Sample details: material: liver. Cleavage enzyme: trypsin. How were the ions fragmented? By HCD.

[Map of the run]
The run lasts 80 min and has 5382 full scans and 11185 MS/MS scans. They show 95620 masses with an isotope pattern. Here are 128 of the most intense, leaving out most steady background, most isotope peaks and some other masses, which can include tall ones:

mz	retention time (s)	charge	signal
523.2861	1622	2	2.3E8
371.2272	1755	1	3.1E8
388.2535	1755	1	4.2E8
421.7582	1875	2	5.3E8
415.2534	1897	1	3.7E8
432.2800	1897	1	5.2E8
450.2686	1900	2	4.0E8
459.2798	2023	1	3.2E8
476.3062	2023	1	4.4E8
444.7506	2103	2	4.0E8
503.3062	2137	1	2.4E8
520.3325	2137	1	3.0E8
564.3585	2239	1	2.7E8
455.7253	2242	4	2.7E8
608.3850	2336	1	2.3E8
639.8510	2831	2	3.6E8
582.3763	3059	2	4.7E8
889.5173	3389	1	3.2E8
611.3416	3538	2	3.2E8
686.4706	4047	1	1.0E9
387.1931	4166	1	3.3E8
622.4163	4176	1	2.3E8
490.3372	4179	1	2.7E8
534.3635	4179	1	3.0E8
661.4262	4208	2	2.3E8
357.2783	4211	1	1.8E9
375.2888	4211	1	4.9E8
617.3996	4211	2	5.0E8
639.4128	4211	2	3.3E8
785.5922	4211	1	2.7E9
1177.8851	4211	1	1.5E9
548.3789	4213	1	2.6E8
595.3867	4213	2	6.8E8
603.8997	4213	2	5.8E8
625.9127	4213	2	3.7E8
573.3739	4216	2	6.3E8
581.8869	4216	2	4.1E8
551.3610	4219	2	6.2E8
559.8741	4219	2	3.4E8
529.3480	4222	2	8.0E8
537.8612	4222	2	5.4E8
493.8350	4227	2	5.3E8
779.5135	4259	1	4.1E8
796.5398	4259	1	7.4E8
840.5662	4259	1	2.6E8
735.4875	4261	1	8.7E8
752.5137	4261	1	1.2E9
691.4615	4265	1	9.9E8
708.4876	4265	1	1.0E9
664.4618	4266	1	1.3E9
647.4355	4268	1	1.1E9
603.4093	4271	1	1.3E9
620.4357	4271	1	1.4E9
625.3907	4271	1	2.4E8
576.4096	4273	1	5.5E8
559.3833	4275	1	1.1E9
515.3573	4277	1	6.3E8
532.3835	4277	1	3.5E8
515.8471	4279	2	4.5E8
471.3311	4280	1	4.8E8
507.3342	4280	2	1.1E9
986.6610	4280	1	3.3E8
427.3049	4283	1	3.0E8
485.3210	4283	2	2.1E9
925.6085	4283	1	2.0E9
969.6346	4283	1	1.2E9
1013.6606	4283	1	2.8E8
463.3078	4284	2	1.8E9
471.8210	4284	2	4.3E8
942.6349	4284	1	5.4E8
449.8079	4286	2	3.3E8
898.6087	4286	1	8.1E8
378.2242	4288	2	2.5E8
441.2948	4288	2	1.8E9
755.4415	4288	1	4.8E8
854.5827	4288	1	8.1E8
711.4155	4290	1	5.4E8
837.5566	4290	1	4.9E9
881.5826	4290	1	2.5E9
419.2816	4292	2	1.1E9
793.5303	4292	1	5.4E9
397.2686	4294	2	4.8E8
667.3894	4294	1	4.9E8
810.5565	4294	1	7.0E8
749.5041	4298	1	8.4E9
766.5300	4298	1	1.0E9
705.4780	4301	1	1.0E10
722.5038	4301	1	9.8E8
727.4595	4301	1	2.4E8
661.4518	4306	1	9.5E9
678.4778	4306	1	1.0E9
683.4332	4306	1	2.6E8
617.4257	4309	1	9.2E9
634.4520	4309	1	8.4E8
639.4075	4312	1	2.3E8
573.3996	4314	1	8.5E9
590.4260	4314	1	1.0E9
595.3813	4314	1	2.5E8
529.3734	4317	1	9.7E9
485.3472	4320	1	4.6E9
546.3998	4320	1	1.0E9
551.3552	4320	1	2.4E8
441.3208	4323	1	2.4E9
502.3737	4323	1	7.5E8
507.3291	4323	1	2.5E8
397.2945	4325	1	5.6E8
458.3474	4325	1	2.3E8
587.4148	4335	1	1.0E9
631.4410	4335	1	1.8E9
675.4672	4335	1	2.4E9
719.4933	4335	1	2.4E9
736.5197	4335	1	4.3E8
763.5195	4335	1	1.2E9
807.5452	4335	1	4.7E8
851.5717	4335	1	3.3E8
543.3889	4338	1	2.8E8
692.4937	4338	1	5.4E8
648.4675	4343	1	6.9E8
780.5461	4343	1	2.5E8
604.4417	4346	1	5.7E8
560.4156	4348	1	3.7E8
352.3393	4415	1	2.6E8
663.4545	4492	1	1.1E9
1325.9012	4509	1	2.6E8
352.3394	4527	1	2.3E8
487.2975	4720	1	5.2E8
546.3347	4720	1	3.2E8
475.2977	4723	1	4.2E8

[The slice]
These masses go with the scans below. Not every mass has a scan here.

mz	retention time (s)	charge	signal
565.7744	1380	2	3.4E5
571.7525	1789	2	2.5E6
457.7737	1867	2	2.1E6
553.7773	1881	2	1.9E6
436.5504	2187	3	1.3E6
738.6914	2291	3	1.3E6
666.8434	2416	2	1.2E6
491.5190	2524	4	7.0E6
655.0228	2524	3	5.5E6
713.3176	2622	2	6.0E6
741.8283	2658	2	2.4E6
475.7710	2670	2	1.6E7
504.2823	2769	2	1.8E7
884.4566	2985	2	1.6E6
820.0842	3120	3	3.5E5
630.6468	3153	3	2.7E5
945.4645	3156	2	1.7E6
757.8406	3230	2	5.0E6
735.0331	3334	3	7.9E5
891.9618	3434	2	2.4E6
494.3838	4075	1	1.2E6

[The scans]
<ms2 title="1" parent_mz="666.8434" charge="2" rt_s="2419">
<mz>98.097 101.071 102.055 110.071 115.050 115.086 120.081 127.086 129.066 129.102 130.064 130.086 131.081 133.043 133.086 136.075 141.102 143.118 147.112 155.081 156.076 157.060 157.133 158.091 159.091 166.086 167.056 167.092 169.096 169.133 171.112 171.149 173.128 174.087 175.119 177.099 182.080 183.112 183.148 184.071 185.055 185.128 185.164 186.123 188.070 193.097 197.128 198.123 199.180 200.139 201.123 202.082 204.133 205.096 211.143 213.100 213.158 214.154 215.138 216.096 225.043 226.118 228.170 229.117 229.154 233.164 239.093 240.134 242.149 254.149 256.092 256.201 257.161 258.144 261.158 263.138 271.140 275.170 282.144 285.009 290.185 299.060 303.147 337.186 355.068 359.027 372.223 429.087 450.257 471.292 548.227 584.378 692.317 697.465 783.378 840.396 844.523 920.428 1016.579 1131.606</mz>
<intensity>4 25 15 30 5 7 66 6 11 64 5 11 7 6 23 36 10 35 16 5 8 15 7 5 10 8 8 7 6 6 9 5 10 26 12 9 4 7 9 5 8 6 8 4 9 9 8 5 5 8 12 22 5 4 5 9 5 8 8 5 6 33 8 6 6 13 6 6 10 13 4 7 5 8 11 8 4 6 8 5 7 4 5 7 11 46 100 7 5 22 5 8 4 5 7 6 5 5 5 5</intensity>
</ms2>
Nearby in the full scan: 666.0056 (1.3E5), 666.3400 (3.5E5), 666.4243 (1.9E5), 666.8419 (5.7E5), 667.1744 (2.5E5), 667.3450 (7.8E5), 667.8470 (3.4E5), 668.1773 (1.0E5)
What each peak is: y1 (147.11), y2 (275.17), y3 (372.22), y4 (471.29), y5 (584.38), y6 (697.47), y7 (844.52), y9 (1016.58), y10 (1131.61), b2 (202.08), y1-H2O (129.10), y1-NH3 (130.09), y2-H2O (257.16), y2-NH3 (258.14), b2-H2O (184.07), b2-NH3 (185.06), a2 (174.09), immonium Q (101.07), immonium F (120.08)
Sequence: NSDGDFLIVPQK (confidence 0.99)

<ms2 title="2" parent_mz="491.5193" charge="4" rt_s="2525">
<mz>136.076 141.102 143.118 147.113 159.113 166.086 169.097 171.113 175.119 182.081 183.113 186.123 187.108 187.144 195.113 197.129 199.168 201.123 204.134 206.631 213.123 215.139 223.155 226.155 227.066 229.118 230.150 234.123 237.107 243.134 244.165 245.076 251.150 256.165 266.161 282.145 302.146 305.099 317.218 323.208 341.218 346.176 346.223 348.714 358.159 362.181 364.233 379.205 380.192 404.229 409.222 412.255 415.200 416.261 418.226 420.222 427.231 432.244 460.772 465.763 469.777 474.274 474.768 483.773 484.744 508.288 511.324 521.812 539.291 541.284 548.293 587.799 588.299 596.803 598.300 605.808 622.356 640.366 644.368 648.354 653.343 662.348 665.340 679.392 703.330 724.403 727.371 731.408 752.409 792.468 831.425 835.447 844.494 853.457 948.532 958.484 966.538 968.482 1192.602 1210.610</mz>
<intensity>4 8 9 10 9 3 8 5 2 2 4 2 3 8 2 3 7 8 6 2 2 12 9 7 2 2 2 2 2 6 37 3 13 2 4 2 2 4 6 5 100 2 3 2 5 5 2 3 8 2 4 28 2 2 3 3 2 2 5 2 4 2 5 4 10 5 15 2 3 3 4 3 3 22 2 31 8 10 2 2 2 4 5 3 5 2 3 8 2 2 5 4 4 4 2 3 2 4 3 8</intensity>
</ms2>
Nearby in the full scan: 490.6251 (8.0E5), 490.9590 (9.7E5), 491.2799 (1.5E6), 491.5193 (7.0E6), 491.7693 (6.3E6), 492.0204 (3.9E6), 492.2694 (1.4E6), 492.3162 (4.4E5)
What each peak is: y1 (147.11), y2 (244.17), y3 (341.22), y3(2+) (171.11), y4 (412.26), y4(2+) (206.63), y5 (511.32), y5(2+) (256.17), y6 (640.37), b2 (243.13), b3 (380.19), b4 (508.29), b6 (752.41), b7 (853.46), b7(2+) (427.23), b8 (966.54), b8(2+) (483.77), b9(2+) (548.29), b10 (1210.61), b10(2+) (605.81), b11(2+) (662.35), y2-H2O (226.16), y3-H2O (323.21), y6-H2O (622.36), b3-H2O (362.18), b7-H2O (835.45), b7-H2O(2+) (418.23), b8-H2O (948.53), b8-H2O(2+) (474.77), b9-H2O(2+) (539.29), b10-H2O (1192.60), b10-H2O(2+) (596.80), b11-H2O(2+) (653.34), a2 (215.14), int AP-CO (141.10), int AP (169.10), int PP (195.11), int DI-CO (201.12), int LH-CO (223.16), int ED-H2O (227.07), int DI (229.12), int ED (245.08), int LH (251.15), int HK (266.16), int PFT (346.18), int IED (358.16), int KPFT (474.27), int PFTIE (588.30), int PFTIED (703.33)
Sequence: ELHKPFTIEDIEVAPPK (confidence 0.99)

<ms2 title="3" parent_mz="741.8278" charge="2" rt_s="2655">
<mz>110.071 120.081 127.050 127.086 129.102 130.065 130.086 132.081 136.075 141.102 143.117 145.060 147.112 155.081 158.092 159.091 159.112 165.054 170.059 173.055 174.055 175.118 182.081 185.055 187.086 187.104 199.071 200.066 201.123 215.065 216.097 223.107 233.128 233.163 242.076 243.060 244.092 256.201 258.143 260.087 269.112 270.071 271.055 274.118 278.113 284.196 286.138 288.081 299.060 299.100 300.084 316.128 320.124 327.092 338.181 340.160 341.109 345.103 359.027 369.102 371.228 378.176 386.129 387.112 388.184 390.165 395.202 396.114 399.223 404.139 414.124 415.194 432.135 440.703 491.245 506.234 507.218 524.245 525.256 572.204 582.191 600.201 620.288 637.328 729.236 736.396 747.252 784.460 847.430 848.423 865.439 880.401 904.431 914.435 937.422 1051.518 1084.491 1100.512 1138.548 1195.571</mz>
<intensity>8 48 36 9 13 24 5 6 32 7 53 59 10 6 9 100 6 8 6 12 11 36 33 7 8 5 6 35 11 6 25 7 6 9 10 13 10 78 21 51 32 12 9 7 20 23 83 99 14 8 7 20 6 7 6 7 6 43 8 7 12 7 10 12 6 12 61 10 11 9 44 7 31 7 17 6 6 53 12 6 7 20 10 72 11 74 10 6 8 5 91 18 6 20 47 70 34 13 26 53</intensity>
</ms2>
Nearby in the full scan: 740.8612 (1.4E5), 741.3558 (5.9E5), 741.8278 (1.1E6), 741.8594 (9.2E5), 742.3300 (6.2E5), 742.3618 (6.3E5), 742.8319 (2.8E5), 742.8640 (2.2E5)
What each peak is: y1 (175.12), y2 (338.18), y3 (395.20), y4 (524.25), y5 (637.33), y6 (736.40), y7 (865.44), y8 (1051.52), y9 (1138.55), y10 (1195.57), b1 (173.06), b2 (288.08), b3 (345.10), b4 (432.14), b6 (747.25), y1-NH3 (158.09), y3-NH3 (378.18), y4-H2O (506.23), y4-NH3 (507.22), y7-H2O (847.43), b2-H2O (270.07), b3-H2O (327.09), b4-H2O (414.12), b5-H2O (600.20), a1 (145.06), a2 (260.09), a4 (404.14), int SW (274.12), int WE (316.13), int VIEG (399.22), int WEV (415.19), immonium Y (136.08), immonium W (159.09)
Sequence: [+57.0215]-DDGSWEVIEGYR (confidence 0.90)

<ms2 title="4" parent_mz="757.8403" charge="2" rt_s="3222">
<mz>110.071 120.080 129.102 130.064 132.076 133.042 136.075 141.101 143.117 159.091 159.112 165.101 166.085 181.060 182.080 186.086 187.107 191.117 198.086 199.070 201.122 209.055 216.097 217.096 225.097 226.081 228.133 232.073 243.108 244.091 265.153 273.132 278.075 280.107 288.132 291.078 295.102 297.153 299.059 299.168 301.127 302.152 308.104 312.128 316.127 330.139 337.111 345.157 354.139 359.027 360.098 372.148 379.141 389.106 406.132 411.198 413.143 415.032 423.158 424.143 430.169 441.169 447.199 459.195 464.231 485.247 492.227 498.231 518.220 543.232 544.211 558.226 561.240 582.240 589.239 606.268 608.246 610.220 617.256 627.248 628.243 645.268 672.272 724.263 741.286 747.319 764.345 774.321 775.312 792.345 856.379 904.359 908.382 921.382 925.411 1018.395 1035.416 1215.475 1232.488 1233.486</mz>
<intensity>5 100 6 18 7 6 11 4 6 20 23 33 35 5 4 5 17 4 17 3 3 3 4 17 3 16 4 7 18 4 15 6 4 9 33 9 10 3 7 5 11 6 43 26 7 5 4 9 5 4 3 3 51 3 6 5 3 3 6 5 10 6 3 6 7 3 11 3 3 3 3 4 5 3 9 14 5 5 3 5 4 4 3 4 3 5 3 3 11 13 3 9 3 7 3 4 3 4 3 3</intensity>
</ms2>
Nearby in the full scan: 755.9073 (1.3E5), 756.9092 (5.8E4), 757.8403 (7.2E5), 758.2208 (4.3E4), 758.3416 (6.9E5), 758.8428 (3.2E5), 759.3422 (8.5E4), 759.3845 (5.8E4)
What each peak is: y1 (166.09), y2 (265.15), b2 (308.10), b3 (379.14), b4 (492.23), b5 (606.27), b6 (792.35), b7 (921.38), b5-NH3 (589.24), b6-NH3 (775.31), b7-NH3 (904.36), b8-NH3 (1018.40), b10-NH3 (1233.49), a2 (280.11), a4 (464.23), a6 (764.35), int ALN (299.17), int NQS-H2O (312.13), int NQS (330.14), int C[+57.0215]AL (345.16), int ENQ-H2O (354.14), int ENQ (372.15), int NWE (430.17), int C[+57.0215]ALN (459.20), int ALNW (485.25), int NWEN (544.21), int WENQ (558.23), immonium F (120.08), immonium C(cam) (133.04), immonium W (159.09)
Sequence: FC[+57.0215]ALNWENQSVF (confidence 0.99)

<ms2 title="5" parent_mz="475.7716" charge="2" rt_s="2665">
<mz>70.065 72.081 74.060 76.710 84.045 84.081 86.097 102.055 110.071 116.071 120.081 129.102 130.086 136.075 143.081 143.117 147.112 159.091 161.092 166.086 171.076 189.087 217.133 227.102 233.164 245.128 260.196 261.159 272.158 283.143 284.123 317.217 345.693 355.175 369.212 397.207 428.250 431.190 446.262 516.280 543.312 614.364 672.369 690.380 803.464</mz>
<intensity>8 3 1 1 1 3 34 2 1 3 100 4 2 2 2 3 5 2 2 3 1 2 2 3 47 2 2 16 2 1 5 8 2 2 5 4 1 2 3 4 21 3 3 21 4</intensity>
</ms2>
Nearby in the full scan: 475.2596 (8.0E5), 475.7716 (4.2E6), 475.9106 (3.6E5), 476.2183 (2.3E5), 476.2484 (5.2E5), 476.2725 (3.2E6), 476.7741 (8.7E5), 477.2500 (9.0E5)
What each peak is: y1 (147.11), y2 (260.20), y3 (317.22), y4 (446.26), y5 (543.31), y5(2+) (272.16), y6 (690.38), y6(2+) (345.69), y7 (803.46), b2 (261.16), y1-H2O (129.10), y1-NH3 (130.09), y4-H2O (428.25), y6-H2O (672.37), a2 (233.16), int FP-CO (217.13), int PE (227.10), int FP (245.13), int PEG (284.12), int PEGI (397.21), int FPEG (431.19), immonium P (70.07), immonium E-H2O (84.05), immonium K-NH3 (84.08), immonium L/I (86.10), immonium E (102.06), immonium F (120.08)
Sequence: FLFPEGIK (confidence 0.99)

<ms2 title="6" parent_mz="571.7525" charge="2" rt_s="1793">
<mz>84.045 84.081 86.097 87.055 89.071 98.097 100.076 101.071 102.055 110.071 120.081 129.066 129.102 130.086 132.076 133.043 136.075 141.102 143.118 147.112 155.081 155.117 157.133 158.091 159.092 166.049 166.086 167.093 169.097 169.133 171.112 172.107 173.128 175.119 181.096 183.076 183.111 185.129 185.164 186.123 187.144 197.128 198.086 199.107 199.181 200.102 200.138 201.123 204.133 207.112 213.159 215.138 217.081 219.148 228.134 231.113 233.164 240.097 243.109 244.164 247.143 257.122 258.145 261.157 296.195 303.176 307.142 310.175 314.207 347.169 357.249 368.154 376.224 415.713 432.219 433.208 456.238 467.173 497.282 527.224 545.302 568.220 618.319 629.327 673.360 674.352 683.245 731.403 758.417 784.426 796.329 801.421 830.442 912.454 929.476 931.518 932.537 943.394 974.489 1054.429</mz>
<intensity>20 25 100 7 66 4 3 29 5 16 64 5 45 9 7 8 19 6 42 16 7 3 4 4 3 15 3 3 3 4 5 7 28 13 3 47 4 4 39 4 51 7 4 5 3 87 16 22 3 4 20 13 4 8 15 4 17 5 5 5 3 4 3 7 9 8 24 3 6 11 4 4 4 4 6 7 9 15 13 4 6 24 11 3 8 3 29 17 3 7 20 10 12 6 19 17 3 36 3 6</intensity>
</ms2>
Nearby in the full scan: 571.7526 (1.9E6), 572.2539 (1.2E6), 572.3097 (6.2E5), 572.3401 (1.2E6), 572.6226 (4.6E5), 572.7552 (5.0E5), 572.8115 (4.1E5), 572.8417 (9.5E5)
What each peak is: y1 (147.11), y2 (307.14), y3 (467.17), y4 (568.22), y5 (683.25), y6 (796.33), y7 (943.39), b2 (200.10), b3 (347.17), y1-H2O (129.10), y1-NH3 (130.09), y8-NH3 (1054.43), y8-H2O(2+) (527.22), b2-NH3 (183.08), a2 (172.11), immonium Q-NH3 (84.05), immonium K-NH3 (84.08), immonium L/I (86.10), immonium Q (101.07), immonium F (120.08), immonium C(cam) (133.04)
Sequence: AQFLDTC[+57.0215]C[+57.0215]K (confidence 0.99)

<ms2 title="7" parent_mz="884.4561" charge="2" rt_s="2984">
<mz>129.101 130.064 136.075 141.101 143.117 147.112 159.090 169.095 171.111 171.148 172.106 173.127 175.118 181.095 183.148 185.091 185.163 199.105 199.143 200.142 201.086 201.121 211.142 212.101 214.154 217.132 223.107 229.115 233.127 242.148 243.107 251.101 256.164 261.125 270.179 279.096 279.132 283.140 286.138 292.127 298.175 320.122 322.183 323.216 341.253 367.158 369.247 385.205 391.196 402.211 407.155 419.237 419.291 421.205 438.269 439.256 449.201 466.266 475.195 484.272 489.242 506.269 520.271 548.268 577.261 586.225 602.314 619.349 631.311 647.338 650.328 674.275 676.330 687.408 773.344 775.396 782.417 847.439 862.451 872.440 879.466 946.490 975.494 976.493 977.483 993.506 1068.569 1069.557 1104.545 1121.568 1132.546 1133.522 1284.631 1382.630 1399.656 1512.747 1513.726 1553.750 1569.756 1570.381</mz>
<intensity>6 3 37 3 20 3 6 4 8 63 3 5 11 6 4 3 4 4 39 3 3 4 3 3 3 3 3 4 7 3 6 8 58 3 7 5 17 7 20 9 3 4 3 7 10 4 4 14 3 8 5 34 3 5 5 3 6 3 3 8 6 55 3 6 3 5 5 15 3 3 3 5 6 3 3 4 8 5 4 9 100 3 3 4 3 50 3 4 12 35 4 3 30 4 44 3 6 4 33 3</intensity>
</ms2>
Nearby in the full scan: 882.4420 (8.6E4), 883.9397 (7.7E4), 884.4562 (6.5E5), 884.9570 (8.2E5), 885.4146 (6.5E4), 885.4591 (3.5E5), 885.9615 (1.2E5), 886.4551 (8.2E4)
What each peak is: y1 (175.12), y2 (322.18), y3 (419.24), y4 (506.27), y5 (619.35), y6 (782.42), y7 (879.47), y8 (993.51), y9 (1121.57), y10 (1284.63), y11 (1399.66), y12 (1512.75), y13 (1569.76), b2 (199.14), b3 (256.16), b4 (369.25), b5 (484.27), b6 (647.34), b7 (775.40), y3-NH3 (402.21), y4-NH3 (489.24), y8-H2O (975.49), y8-NH3 (976.49), y9-NH3 (1104.55), y11-NH3 (1382.63), b5-H2O (466.27), a2 (171.15), a4 (341.25), int GL-CO (143.12), int GL (171.11), int LS-CO (173.13), int SP (185.09), int LS (201.12), int NP (212.10), int LD (229.12), int QN (243.11), int DY-CO (251.10), int VGL (270.18), int DY (279.10), int GLD (286.14), int YQ (292.13), int LSP (298.18), int VGLD (385.21), int DYQ (407.16), int GLDY (449.20), immonium Y (136.08)
Sequence: VVGLDYQNPYLSPFR (confidence 0.99)

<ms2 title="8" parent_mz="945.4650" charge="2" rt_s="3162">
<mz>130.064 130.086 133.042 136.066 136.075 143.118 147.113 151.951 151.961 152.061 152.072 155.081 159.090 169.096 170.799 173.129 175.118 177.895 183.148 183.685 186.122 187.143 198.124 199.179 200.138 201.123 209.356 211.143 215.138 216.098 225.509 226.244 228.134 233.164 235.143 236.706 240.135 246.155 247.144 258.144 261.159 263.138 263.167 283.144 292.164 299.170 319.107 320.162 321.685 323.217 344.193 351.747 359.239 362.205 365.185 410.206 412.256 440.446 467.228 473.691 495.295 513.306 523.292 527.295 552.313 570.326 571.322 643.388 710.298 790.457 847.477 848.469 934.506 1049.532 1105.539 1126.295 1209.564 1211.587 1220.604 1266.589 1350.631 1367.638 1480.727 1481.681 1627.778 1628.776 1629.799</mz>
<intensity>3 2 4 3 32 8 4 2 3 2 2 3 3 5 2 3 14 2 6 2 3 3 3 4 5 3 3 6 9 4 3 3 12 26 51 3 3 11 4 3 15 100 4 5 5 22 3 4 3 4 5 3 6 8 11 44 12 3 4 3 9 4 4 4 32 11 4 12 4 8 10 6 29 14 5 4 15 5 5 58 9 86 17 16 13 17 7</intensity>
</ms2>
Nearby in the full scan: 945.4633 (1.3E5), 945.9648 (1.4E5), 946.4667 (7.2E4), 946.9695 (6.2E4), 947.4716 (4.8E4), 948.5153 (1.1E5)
What each peak is: y1 (175.12), y2 (246.16), y3 (359.24), y6 (643.39), y7 (790.46), y8 (847.48), y9 (934.51), y10 (1049.53), y11 (1209.56), y12 (1266.59), y13 (1367.64), y14 (1480.73), y15 (1627.78), b2 (263.14), b3 (410.21), b4 (523.29), a2 (235.14), a4 (495.30), int IT-CO (187.14), int NL-CO (200.14), int IT (215.14), int NL (228.13), int FI-CO (233.16), int VF (247.14), int FI (261.16), int TGC[+57.0215] (319.11), int FIT-H2O (344.19), int FIT (362.21), int NLLA (412.26), immonium C(cam) (133.04), immonium Y (136.08), y15 13C (1628.78)
Sequence: YVFITGC[+57.0215]DSGFGNLLAR (confidence 0.99)

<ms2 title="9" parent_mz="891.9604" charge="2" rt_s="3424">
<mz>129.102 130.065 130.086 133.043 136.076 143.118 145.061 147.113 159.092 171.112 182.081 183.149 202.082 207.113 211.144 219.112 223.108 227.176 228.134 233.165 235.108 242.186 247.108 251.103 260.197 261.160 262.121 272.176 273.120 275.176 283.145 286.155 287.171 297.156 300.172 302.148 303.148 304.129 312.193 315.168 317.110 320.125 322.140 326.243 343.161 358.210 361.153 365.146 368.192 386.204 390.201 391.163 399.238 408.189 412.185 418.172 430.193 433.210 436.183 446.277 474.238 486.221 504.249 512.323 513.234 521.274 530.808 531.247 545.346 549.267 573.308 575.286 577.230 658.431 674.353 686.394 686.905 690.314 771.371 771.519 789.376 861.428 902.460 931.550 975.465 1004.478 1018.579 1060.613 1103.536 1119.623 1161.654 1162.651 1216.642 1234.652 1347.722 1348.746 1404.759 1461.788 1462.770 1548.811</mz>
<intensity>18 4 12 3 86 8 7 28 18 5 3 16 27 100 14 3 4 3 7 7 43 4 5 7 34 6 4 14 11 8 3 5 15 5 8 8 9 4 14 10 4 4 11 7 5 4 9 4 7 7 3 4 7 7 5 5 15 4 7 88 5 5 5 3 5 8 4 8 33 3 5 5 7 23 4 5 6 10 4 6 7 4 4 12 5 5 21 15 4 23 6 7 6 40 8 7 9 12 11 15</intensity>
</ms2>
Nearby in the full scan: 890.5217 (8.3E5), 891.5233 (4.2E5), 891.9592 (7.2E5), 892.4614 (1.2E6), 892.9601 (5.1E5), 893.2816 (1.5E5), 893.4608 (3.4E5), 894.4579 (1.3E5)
What each peak is: y1 (147.11), y2 (260.20), y3 (446.28), y4 (545.35), y5 (658.43), y6 (771.52), y7 (931.55), y8 (1018.58), y9 (1119.62), y10 (1234.65), y12 (1404.76), y13 (1461.79), y14 (1548.81), b2 (235.11), b3 (322.14), b5 (436.18), b6 (549.27), y1-H2O (129.10), y1-NH3 (130.09), y2-H2O (242.19), y10-H2O (1216.64), b3-H2O (304.13), b4-H2O (361.15), b5-H2O (418.17), a2 (207.11), a5 (408.19), a6 (521.27), int GL-CO (143.12), int SG (145.06), int GL (171.11), int SGG (202.08), int YS-CO (223.11), int IL (227.18), int GGL (228.13), int YS (251.10), int WL-CO (272.18), int VW (286.16), int WL (300.17), int SGGL (315.17), int ILV (326.24), int GGLD (343.16), int YSGG (365.15), int LVW (399.24), int SC[+57.0215]IL (474.24), int ILVW (512.32), immonium C(cam) (133.04), immonium Y (136.08), immonium W (159.09)
Sequence: AYSGGLDTSC[+57.0215]ILVWLK (confidence 0.99)

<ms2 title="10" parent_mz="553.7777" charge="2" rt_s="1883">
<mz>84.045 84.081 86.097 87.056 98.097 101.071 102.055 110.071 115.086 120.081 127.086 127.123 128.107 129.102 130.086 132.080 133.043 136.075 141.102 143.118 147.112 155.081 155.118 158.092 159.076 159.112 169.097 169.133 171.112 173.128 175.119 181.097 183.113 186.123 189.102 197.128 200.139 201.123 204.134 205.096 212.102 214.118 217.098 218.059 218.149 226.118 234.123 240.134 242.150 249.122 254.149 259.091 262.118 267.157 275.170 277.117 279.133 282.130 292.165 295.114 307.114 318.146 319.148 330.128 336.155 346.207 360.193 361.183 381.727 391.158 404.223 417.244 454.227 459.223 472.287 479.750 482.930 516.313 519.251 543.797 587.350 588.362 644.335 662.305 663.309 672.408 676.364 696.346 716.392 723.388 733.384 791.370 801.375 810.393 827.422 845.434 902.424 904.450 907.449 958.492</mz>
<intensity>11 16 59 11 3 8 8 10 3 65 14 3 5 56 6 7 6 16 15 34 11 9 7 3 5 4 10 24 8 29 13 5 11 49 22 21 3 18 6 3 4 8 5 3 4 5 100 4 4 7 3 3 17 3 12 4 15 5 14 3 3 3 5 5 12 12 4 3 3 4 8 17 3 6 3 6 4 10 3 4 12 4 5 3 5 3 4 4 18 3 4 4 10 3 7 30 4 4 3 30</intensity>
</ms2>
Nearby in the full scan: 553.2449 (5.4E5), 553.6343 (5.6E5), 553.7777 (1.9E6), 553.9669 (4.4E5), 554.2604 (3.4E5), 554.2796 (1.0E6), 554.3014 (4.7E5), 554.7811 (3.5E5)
What each peak is: y1 (147.11), y2 (218.15), y3 (275.17), y4 (346.21), y5 (417.24), y6 (516.31), y7 (587.35), y8 (716.39), y9 (845.43), b2 (262.12), b3 (391.16), y1-H2O (129.10), y1-NH3 (130.09), y2-H2O (200.14), y2-NH3 (201.12), y9-H2O (827.42), a1 (87.06), a2 (234.12), int AVA (242.15), int EEA (330.13), immonium E-H2O (84.05), immonium K-NH3 (84.08), immonium E (102.06), immonium F (120.08)
Sequence: [+57.0215]-GFEEAVAAGAK (confidence 0.70)

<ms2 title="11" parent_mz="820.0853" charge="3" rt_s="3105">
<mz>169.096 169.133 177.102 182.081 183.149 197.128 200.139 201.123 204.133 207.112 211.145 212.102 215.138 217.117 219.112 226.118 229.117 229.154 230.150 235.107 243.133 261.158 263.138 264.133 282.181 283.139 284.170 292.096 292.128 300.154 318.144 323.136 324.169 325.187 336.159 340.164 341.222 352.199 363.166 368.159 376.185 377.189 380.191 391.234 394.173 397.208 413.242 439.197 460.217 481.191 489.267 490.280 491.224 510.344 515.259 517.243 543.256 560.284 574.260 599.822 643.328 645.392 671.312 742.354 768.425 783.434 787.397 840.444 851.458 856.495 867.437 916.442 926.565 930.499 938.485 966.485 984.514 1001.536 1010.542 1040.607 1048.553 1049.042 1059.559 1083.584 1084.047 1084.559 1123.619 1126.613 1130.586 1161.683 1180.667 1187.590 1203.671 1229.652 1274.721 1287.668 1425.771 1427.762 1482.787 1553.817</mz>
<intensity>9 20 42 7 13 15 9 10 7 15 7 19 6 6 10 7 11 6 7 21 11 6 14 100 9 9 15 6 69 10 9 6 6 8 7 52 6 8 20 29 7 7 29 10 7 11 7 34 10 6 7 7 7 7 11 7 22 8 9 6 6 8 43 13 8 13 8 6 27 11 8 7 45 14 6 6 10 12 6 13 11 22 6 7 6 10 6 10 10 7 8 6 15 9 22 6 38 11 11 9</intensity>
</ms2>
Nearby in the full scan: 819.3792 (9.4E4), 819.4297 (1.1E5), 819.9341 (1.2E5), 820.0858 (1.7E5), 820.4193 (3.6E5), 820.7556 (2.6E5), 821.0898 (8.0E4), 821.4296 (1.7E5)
What each peak is: y2 (284.17), y4 (510.34), y7 (783.43), y8 (930.50), y9 (1001.54), y10 (1130.59), y11 (1229.65), y13 (1425.77), y14 (1553.82), y20(2+) (1048.55), y21(2+) (1084.05), b2 (292.13), b3 (363.17), b4 (460.22), b5 (517.24), b6 (574.26), b7 (671.31), b8 (742.35), y9-NH3 (984.51), y14-H2O(2+) (768.43), a2 (264.13), int PGG (212.10), int APG (226.12), int APGG (283.14), int VEA (300.15), int QPV (325.19), int PGGPA (380.19), int PGGPAY (543.26)
Sequence: [+57.0215]-AYAPGGPAYQPVVEAFGTDILHK (confidence 0.75)

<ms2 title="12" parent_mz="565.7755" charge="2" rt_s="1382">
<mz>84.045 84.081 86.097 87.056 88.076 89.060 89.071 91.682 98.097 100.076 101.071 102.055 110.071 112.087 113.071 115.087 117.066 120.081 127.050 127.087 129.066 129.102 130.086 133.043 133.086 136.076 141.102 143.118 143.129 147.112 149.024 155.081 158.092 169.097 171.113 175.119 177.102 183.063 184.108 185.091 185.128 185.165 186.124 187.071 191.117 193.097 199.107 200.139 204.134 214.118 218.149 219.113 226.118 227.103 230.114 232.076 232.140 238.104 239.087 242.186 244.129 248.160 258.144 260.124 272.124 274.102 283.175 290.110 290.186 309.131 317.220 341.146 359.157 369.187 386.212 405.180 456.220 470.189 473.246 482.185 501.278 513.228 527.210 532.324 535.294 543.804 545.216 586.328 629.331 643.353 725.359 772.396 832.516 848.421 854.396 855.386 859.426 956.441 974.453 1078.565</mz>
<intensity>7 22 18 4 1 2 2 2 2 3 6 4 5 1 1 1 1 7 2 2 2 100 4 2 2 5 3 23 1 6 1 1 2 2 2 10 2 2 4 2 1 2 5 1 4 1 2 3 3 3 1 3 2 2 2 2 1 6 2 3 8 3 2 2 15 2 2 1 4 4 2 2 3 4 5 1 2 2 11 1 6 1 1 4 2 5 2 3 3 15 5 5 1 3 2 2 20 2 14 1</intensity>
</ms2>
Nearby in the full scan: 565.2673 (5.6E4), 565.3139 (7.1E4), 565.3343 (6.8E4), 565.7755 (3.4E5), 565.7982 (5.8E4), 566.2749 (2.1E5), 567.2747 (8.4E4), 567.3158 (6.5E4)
What each peak is: y1 (175.12), y3 (386.21), y4 (473.25), y5 (586.33), y6 (643.35), y7 (772.40), y8 (859.43), y9 (974.45), b2 (272.12), b3 (359.16), b5 (545.22), b9 (956.44), y1-NH3 (158.09), y3-NH3 (369.19), y4-NH3 (456.22), b3-H2O (341.15), b4-H2O (470.19), b5-H2O (527.21), a1 (129.10), a2 (244.13), int GI-CO (143.12), int GI (171.11), int SP (185.09), int EG (187.07), int GIS (258.14), int SEG (274.10), immonium E-H2O (84.05), immonium L/I (86.10), immonium N (87.06), immonium E (102.06), immonium R-NH3 (112.09)
Sequence: [+57.0215]-VDSEGISPNR (confidence 0.85)

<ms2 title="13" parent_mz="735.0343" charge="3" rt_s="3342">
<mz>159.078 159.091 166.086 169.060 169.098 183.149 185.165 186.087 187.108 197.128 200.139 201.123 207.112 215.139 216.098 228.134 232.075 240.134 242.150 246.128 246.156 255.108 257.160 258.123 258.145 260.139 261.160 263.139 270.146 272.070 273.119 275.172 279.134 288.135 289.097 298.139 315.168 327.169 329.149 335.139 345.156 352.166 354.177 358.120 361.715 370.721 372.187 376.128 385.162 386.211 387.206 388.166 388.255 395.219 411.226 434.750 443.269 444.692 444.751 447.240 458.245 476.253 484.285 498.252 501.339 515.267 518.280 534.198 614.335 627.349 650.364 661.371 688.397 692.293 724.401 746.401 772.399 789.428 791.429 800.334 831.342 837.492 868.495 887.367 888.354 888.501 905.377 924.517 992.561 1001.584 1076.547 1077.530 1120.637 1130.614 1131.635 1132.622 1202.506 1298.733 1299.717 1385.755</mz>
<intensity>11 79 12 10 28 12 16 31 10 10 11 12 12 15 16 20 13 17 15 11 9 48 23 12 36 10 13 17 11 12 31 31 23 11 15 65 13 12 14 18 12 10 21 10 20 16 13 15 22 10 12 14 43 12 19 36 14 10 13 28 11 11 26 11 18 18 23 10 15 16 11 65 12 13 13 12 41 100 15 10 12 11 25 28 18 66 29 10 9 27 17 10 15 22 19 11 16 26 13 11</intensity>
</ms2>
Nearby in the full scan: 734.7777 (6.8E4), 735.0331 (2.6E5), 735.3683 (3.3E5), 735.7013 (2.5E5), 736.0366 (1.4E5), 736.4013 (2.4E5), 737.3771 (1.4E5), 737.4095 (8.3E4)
What each peak is: y2 (275.17), y3 (388.26), y4 (501.34), y5 (661.37), y6 (789.43), y6(2+) (395.22), y7 (888.50), y7(2+) (444.75), y8 (1001.58), y9 (1130.61), y12 (1385.76), y14(2+) (772.40), b2 (186.09), b3 (273.12), b4 (372.19), b10 (905.38), b13 (1202.51), y2-H2O (257.16), y2-NH3 (258.15), b2-NH3 (169.06), b3-H2O (255.11), b4-H2O (354.18), b9-H2O (800.33), b10-H2O (887.37), b10-NH3 (888.35), int GSA (216.10), int AC[+57.0215]G (289.10), int PAE (298.14), int AC[+57.0215]GS (376.13), int C[+57.0215]LL (387.21), int VQC[+57.0215] (388.17), int PAEL (411.23), int QC[+57.0215]LL (515.27)
Sequence: ANSVAC[+57.0215]GSASPAELVQC[+57.0215]LLQK (confidence 0.99)

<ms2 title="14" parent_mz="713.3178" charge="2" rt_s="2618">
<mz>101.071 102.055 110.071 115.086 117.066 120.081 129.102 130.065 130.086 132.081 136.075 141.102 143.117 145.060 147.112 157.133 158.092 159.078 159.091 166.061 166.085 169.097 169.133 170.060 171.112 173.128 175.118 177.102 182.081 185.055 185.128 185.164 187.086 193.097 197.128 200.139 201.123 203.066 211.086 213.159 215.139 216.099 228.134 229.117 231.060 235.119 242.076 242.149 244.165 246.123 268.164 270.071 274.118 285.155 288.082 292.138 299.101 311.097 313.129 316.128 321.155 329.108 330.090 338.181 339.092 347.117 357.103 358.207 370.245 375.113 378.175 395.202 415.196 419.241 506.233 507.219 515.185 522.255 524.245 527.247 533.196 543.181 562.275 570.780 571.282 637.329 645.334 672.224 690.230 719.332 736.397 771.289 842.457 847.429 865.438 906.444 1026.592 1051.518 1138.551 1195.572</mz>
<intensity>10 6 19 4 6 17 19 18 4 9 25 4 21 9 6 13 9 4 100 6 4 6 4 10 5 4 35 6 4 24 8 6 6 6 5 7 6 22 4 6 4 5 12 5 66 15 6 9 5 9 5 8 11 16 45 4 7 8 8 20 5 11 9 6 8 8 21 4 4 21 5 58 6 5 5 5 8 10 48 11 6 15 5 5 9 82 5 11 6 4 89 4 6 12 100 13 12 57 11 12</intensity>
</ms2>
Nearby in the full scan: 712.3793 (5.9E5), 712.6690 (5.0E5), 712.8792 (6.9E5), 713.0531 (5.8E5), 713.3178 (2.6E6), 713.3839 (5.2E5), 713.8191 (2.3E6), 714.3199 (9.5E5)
Compared with scan 3, the neutral mass is about 57.02 Da lighter. Recurring here: that scan's y3, y4, y5, y6, y7, y8, y9 and y10. Shifted by that mass: scan 3's b2 to 231.06, b3 to 288.08, b4 to 375.11, b6 to 690.23.
What each peak is: y1 (175.12), y2 (338.18), y3 (395.20), y4 (524.25), y5 (637.33), y6 (736.40), y7 (865.44), y8 (1051.52), y9 (1138.55), y10 (1195.57), b2 (231.06), b3 (288.08), b4 (375.11), b6 (690.23), y1-NH3 (158.09), y2-NH3 (321.16), y3-NH3 (378.18), y4-H2O (506.23), y4-NH3 (507.22), y7-H2O (847.43), b3-H2O (270.07), b4-H2O (357.10), b5-H2O (543.18), b6-H2O (672.22), b7-H2O (771.29), a2 (203.07), a4 (347.12), int GS-CO (117.07), int GS (145.06), int VI-CO (185.16), int EV-CO (201.12), int VI (213.16), int EV (229.12), int SW-CO (246.12), int SW (274.12), int WE (316.13), int WEV (415.20), immonium E (102.06), immonium Y (136.08), immonium W (159.09)
Sequence: DDGSWEVIEGYR (confidence 0.99)

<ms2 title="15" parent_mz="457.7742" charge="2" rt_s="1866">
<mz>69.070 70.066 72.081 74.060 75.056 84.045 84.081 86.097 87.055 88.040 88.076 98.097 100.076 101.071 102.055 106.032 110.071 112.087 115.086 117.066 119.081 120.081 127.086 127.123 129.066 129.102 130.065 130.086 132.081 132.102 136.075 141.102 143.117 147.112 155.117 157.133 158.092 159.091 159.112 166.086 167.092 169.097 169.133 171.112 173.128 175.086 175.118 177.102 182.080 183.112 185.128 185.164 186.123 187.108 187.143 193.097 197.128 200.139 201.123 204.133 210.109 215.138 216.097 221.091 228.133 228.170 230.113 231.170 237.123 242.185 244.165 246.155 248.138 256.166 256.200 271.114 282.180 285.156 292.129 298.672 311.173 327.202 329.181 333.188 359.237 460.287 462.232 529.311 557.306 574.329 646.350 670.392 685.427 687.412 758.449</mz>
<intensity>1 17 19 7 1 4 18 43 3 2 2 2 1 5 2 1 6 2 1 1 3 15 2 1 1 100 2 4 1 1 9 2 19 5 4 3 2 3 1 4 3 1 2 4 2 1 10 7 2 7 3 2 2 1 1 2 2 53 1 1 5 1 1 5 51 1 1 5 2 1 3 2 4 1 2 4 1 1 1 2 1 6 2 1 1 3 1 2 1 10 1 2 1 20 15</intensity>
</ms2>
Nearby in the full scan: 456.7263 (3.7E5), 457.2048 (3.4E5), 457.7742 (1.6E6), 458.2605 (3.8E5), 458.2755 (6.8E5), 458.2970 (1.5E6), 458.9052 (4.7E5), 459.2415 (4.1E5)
What each peak is: y1 (175.12), y2 (246.16), y3 (359.24), y4 (460.29), y5 (574.33), y6 (687.41), y7 (758.45), b2 (228.13), y1-NH3 (158.09), y5-NH3 (557.31), y6-NH3 (670.39), a1 (129.10), a2 (200.14), int AL-CO (157.13), int AL (185.13), int TL-CO (187.14), int TL-H2O (197.13), int TL (215.14), int NT (216.10), int LNT-H2O (311.17), int LNT (329.18), immonium V (72.08), immonium T (74.06), immonium L/I (86.10), immonium N (87.06), immonium R-NH3 (112.09)
Sequence: [+57.0215]-VALNTLAR (confidence 0.85)

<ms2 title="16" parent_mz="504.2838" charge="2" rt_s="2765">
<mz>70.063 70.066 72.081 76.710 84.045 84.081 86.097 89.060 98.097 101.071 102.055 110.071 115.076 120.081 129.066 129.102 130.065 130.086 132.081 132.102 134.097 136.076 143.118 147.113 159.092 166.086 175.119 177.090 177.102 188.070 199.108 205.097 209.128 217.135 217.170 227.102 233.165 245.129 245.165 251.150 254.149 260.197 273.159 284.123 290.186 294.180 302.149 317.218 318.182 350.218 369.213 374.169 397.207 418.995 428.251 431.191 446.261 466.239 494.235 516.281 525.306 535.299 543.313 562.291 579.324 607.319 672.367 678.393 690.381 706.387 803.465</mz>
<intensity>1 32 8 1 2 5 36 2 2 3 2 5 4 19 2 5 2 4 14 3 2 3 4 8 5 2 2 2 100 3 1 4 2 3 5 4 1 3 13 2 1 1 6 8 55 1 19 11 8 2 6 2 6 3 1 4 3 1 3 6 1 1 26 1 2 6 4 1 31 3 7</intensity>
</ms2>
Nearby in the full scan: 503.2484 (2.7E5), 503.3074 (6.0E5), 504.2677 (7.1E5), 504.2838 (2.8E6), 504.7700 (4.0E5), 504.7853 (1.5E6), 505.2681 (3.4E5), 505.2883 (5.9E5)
Against scan 5, this peptide measures about 57.02 Da heavier. Recurring here: that scan's y1, y2, y3, y4, y5, y6 and y7. Moved by the same mass: that scan's b2 to 318.18.
What each peak is: y1 (147.11), y2 (260.20), y3 (317.22), y4 (446.26), y5 (543.31), y6 (690.38), y7 (803.47), b1 (205.10), b2 (318.18), y1-H2O (129.10), y1-NH3 (130.09), y4-H2O (428.25), y5-H2O (525.31), y6-H2O (672.37), a1 (177.10), a2 (290.19), int PE-CO (199.11), int FP-CO (217.14), int PE (227.10), int FP (245.13), int PEG (284.12), int FPE (374.17), int PEGI (397.21), int FPEG (431.19), immonium P (70.07), immonium E-H2O (84.05), immonium K-NH3 (84.08), immonium L/I (86.10), immonium E (102.06), immonium F (120.08)
Sequence: [+57.0215]-FLFPEGIK (confidence 0.90)

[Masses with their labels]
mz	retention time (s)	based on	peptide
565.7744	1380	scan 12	[+57.0215]-VDSEGISPNR
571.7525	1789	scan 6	AQFLDTC[+57.0215]C[+57.0215]K
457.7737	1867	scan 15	[+57.0215]-VALNTLAR
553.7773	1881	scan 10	[+57.0215]-GFEEAVAAGAK (uncertain)
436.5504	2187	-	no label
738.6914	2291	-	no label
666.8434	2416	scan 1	NSDGDFLIVPQK
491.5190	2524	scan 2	ELHKPFTIEDIEVAPPK
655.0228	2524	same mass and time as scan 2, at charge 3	ELHKPFTIEDIEVAPPK
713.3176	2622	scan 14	DDGSWEVIEGYR
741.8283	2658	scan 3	[+57.0215]-DDGSWEVIEGYR
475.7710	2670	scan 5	FLFPEGIK
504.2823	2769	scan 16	[+57.0215]-FLFPEGIK
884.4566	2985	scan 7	VVGLDYQNPYLSPFR
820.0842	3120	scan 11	[+57.0215]-AYAPGGPAYQPVVEAFGTDILHK (uncertain)
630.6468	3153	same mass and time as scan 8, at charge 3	YVFITGC[+57.0215]DSGFGNLLAR
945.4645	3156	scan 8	YVFITGC[+57.0215]DSGFGNLLAR
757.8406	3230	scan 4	FC[+57.0215]ALNWENQSVF
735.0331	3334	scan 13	ANSVAC[+57.0215]GSASPAELVQC[+57.0215]LLQK
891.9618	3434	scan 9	AYSGGLDTSC[+57.0215]ILVWLK
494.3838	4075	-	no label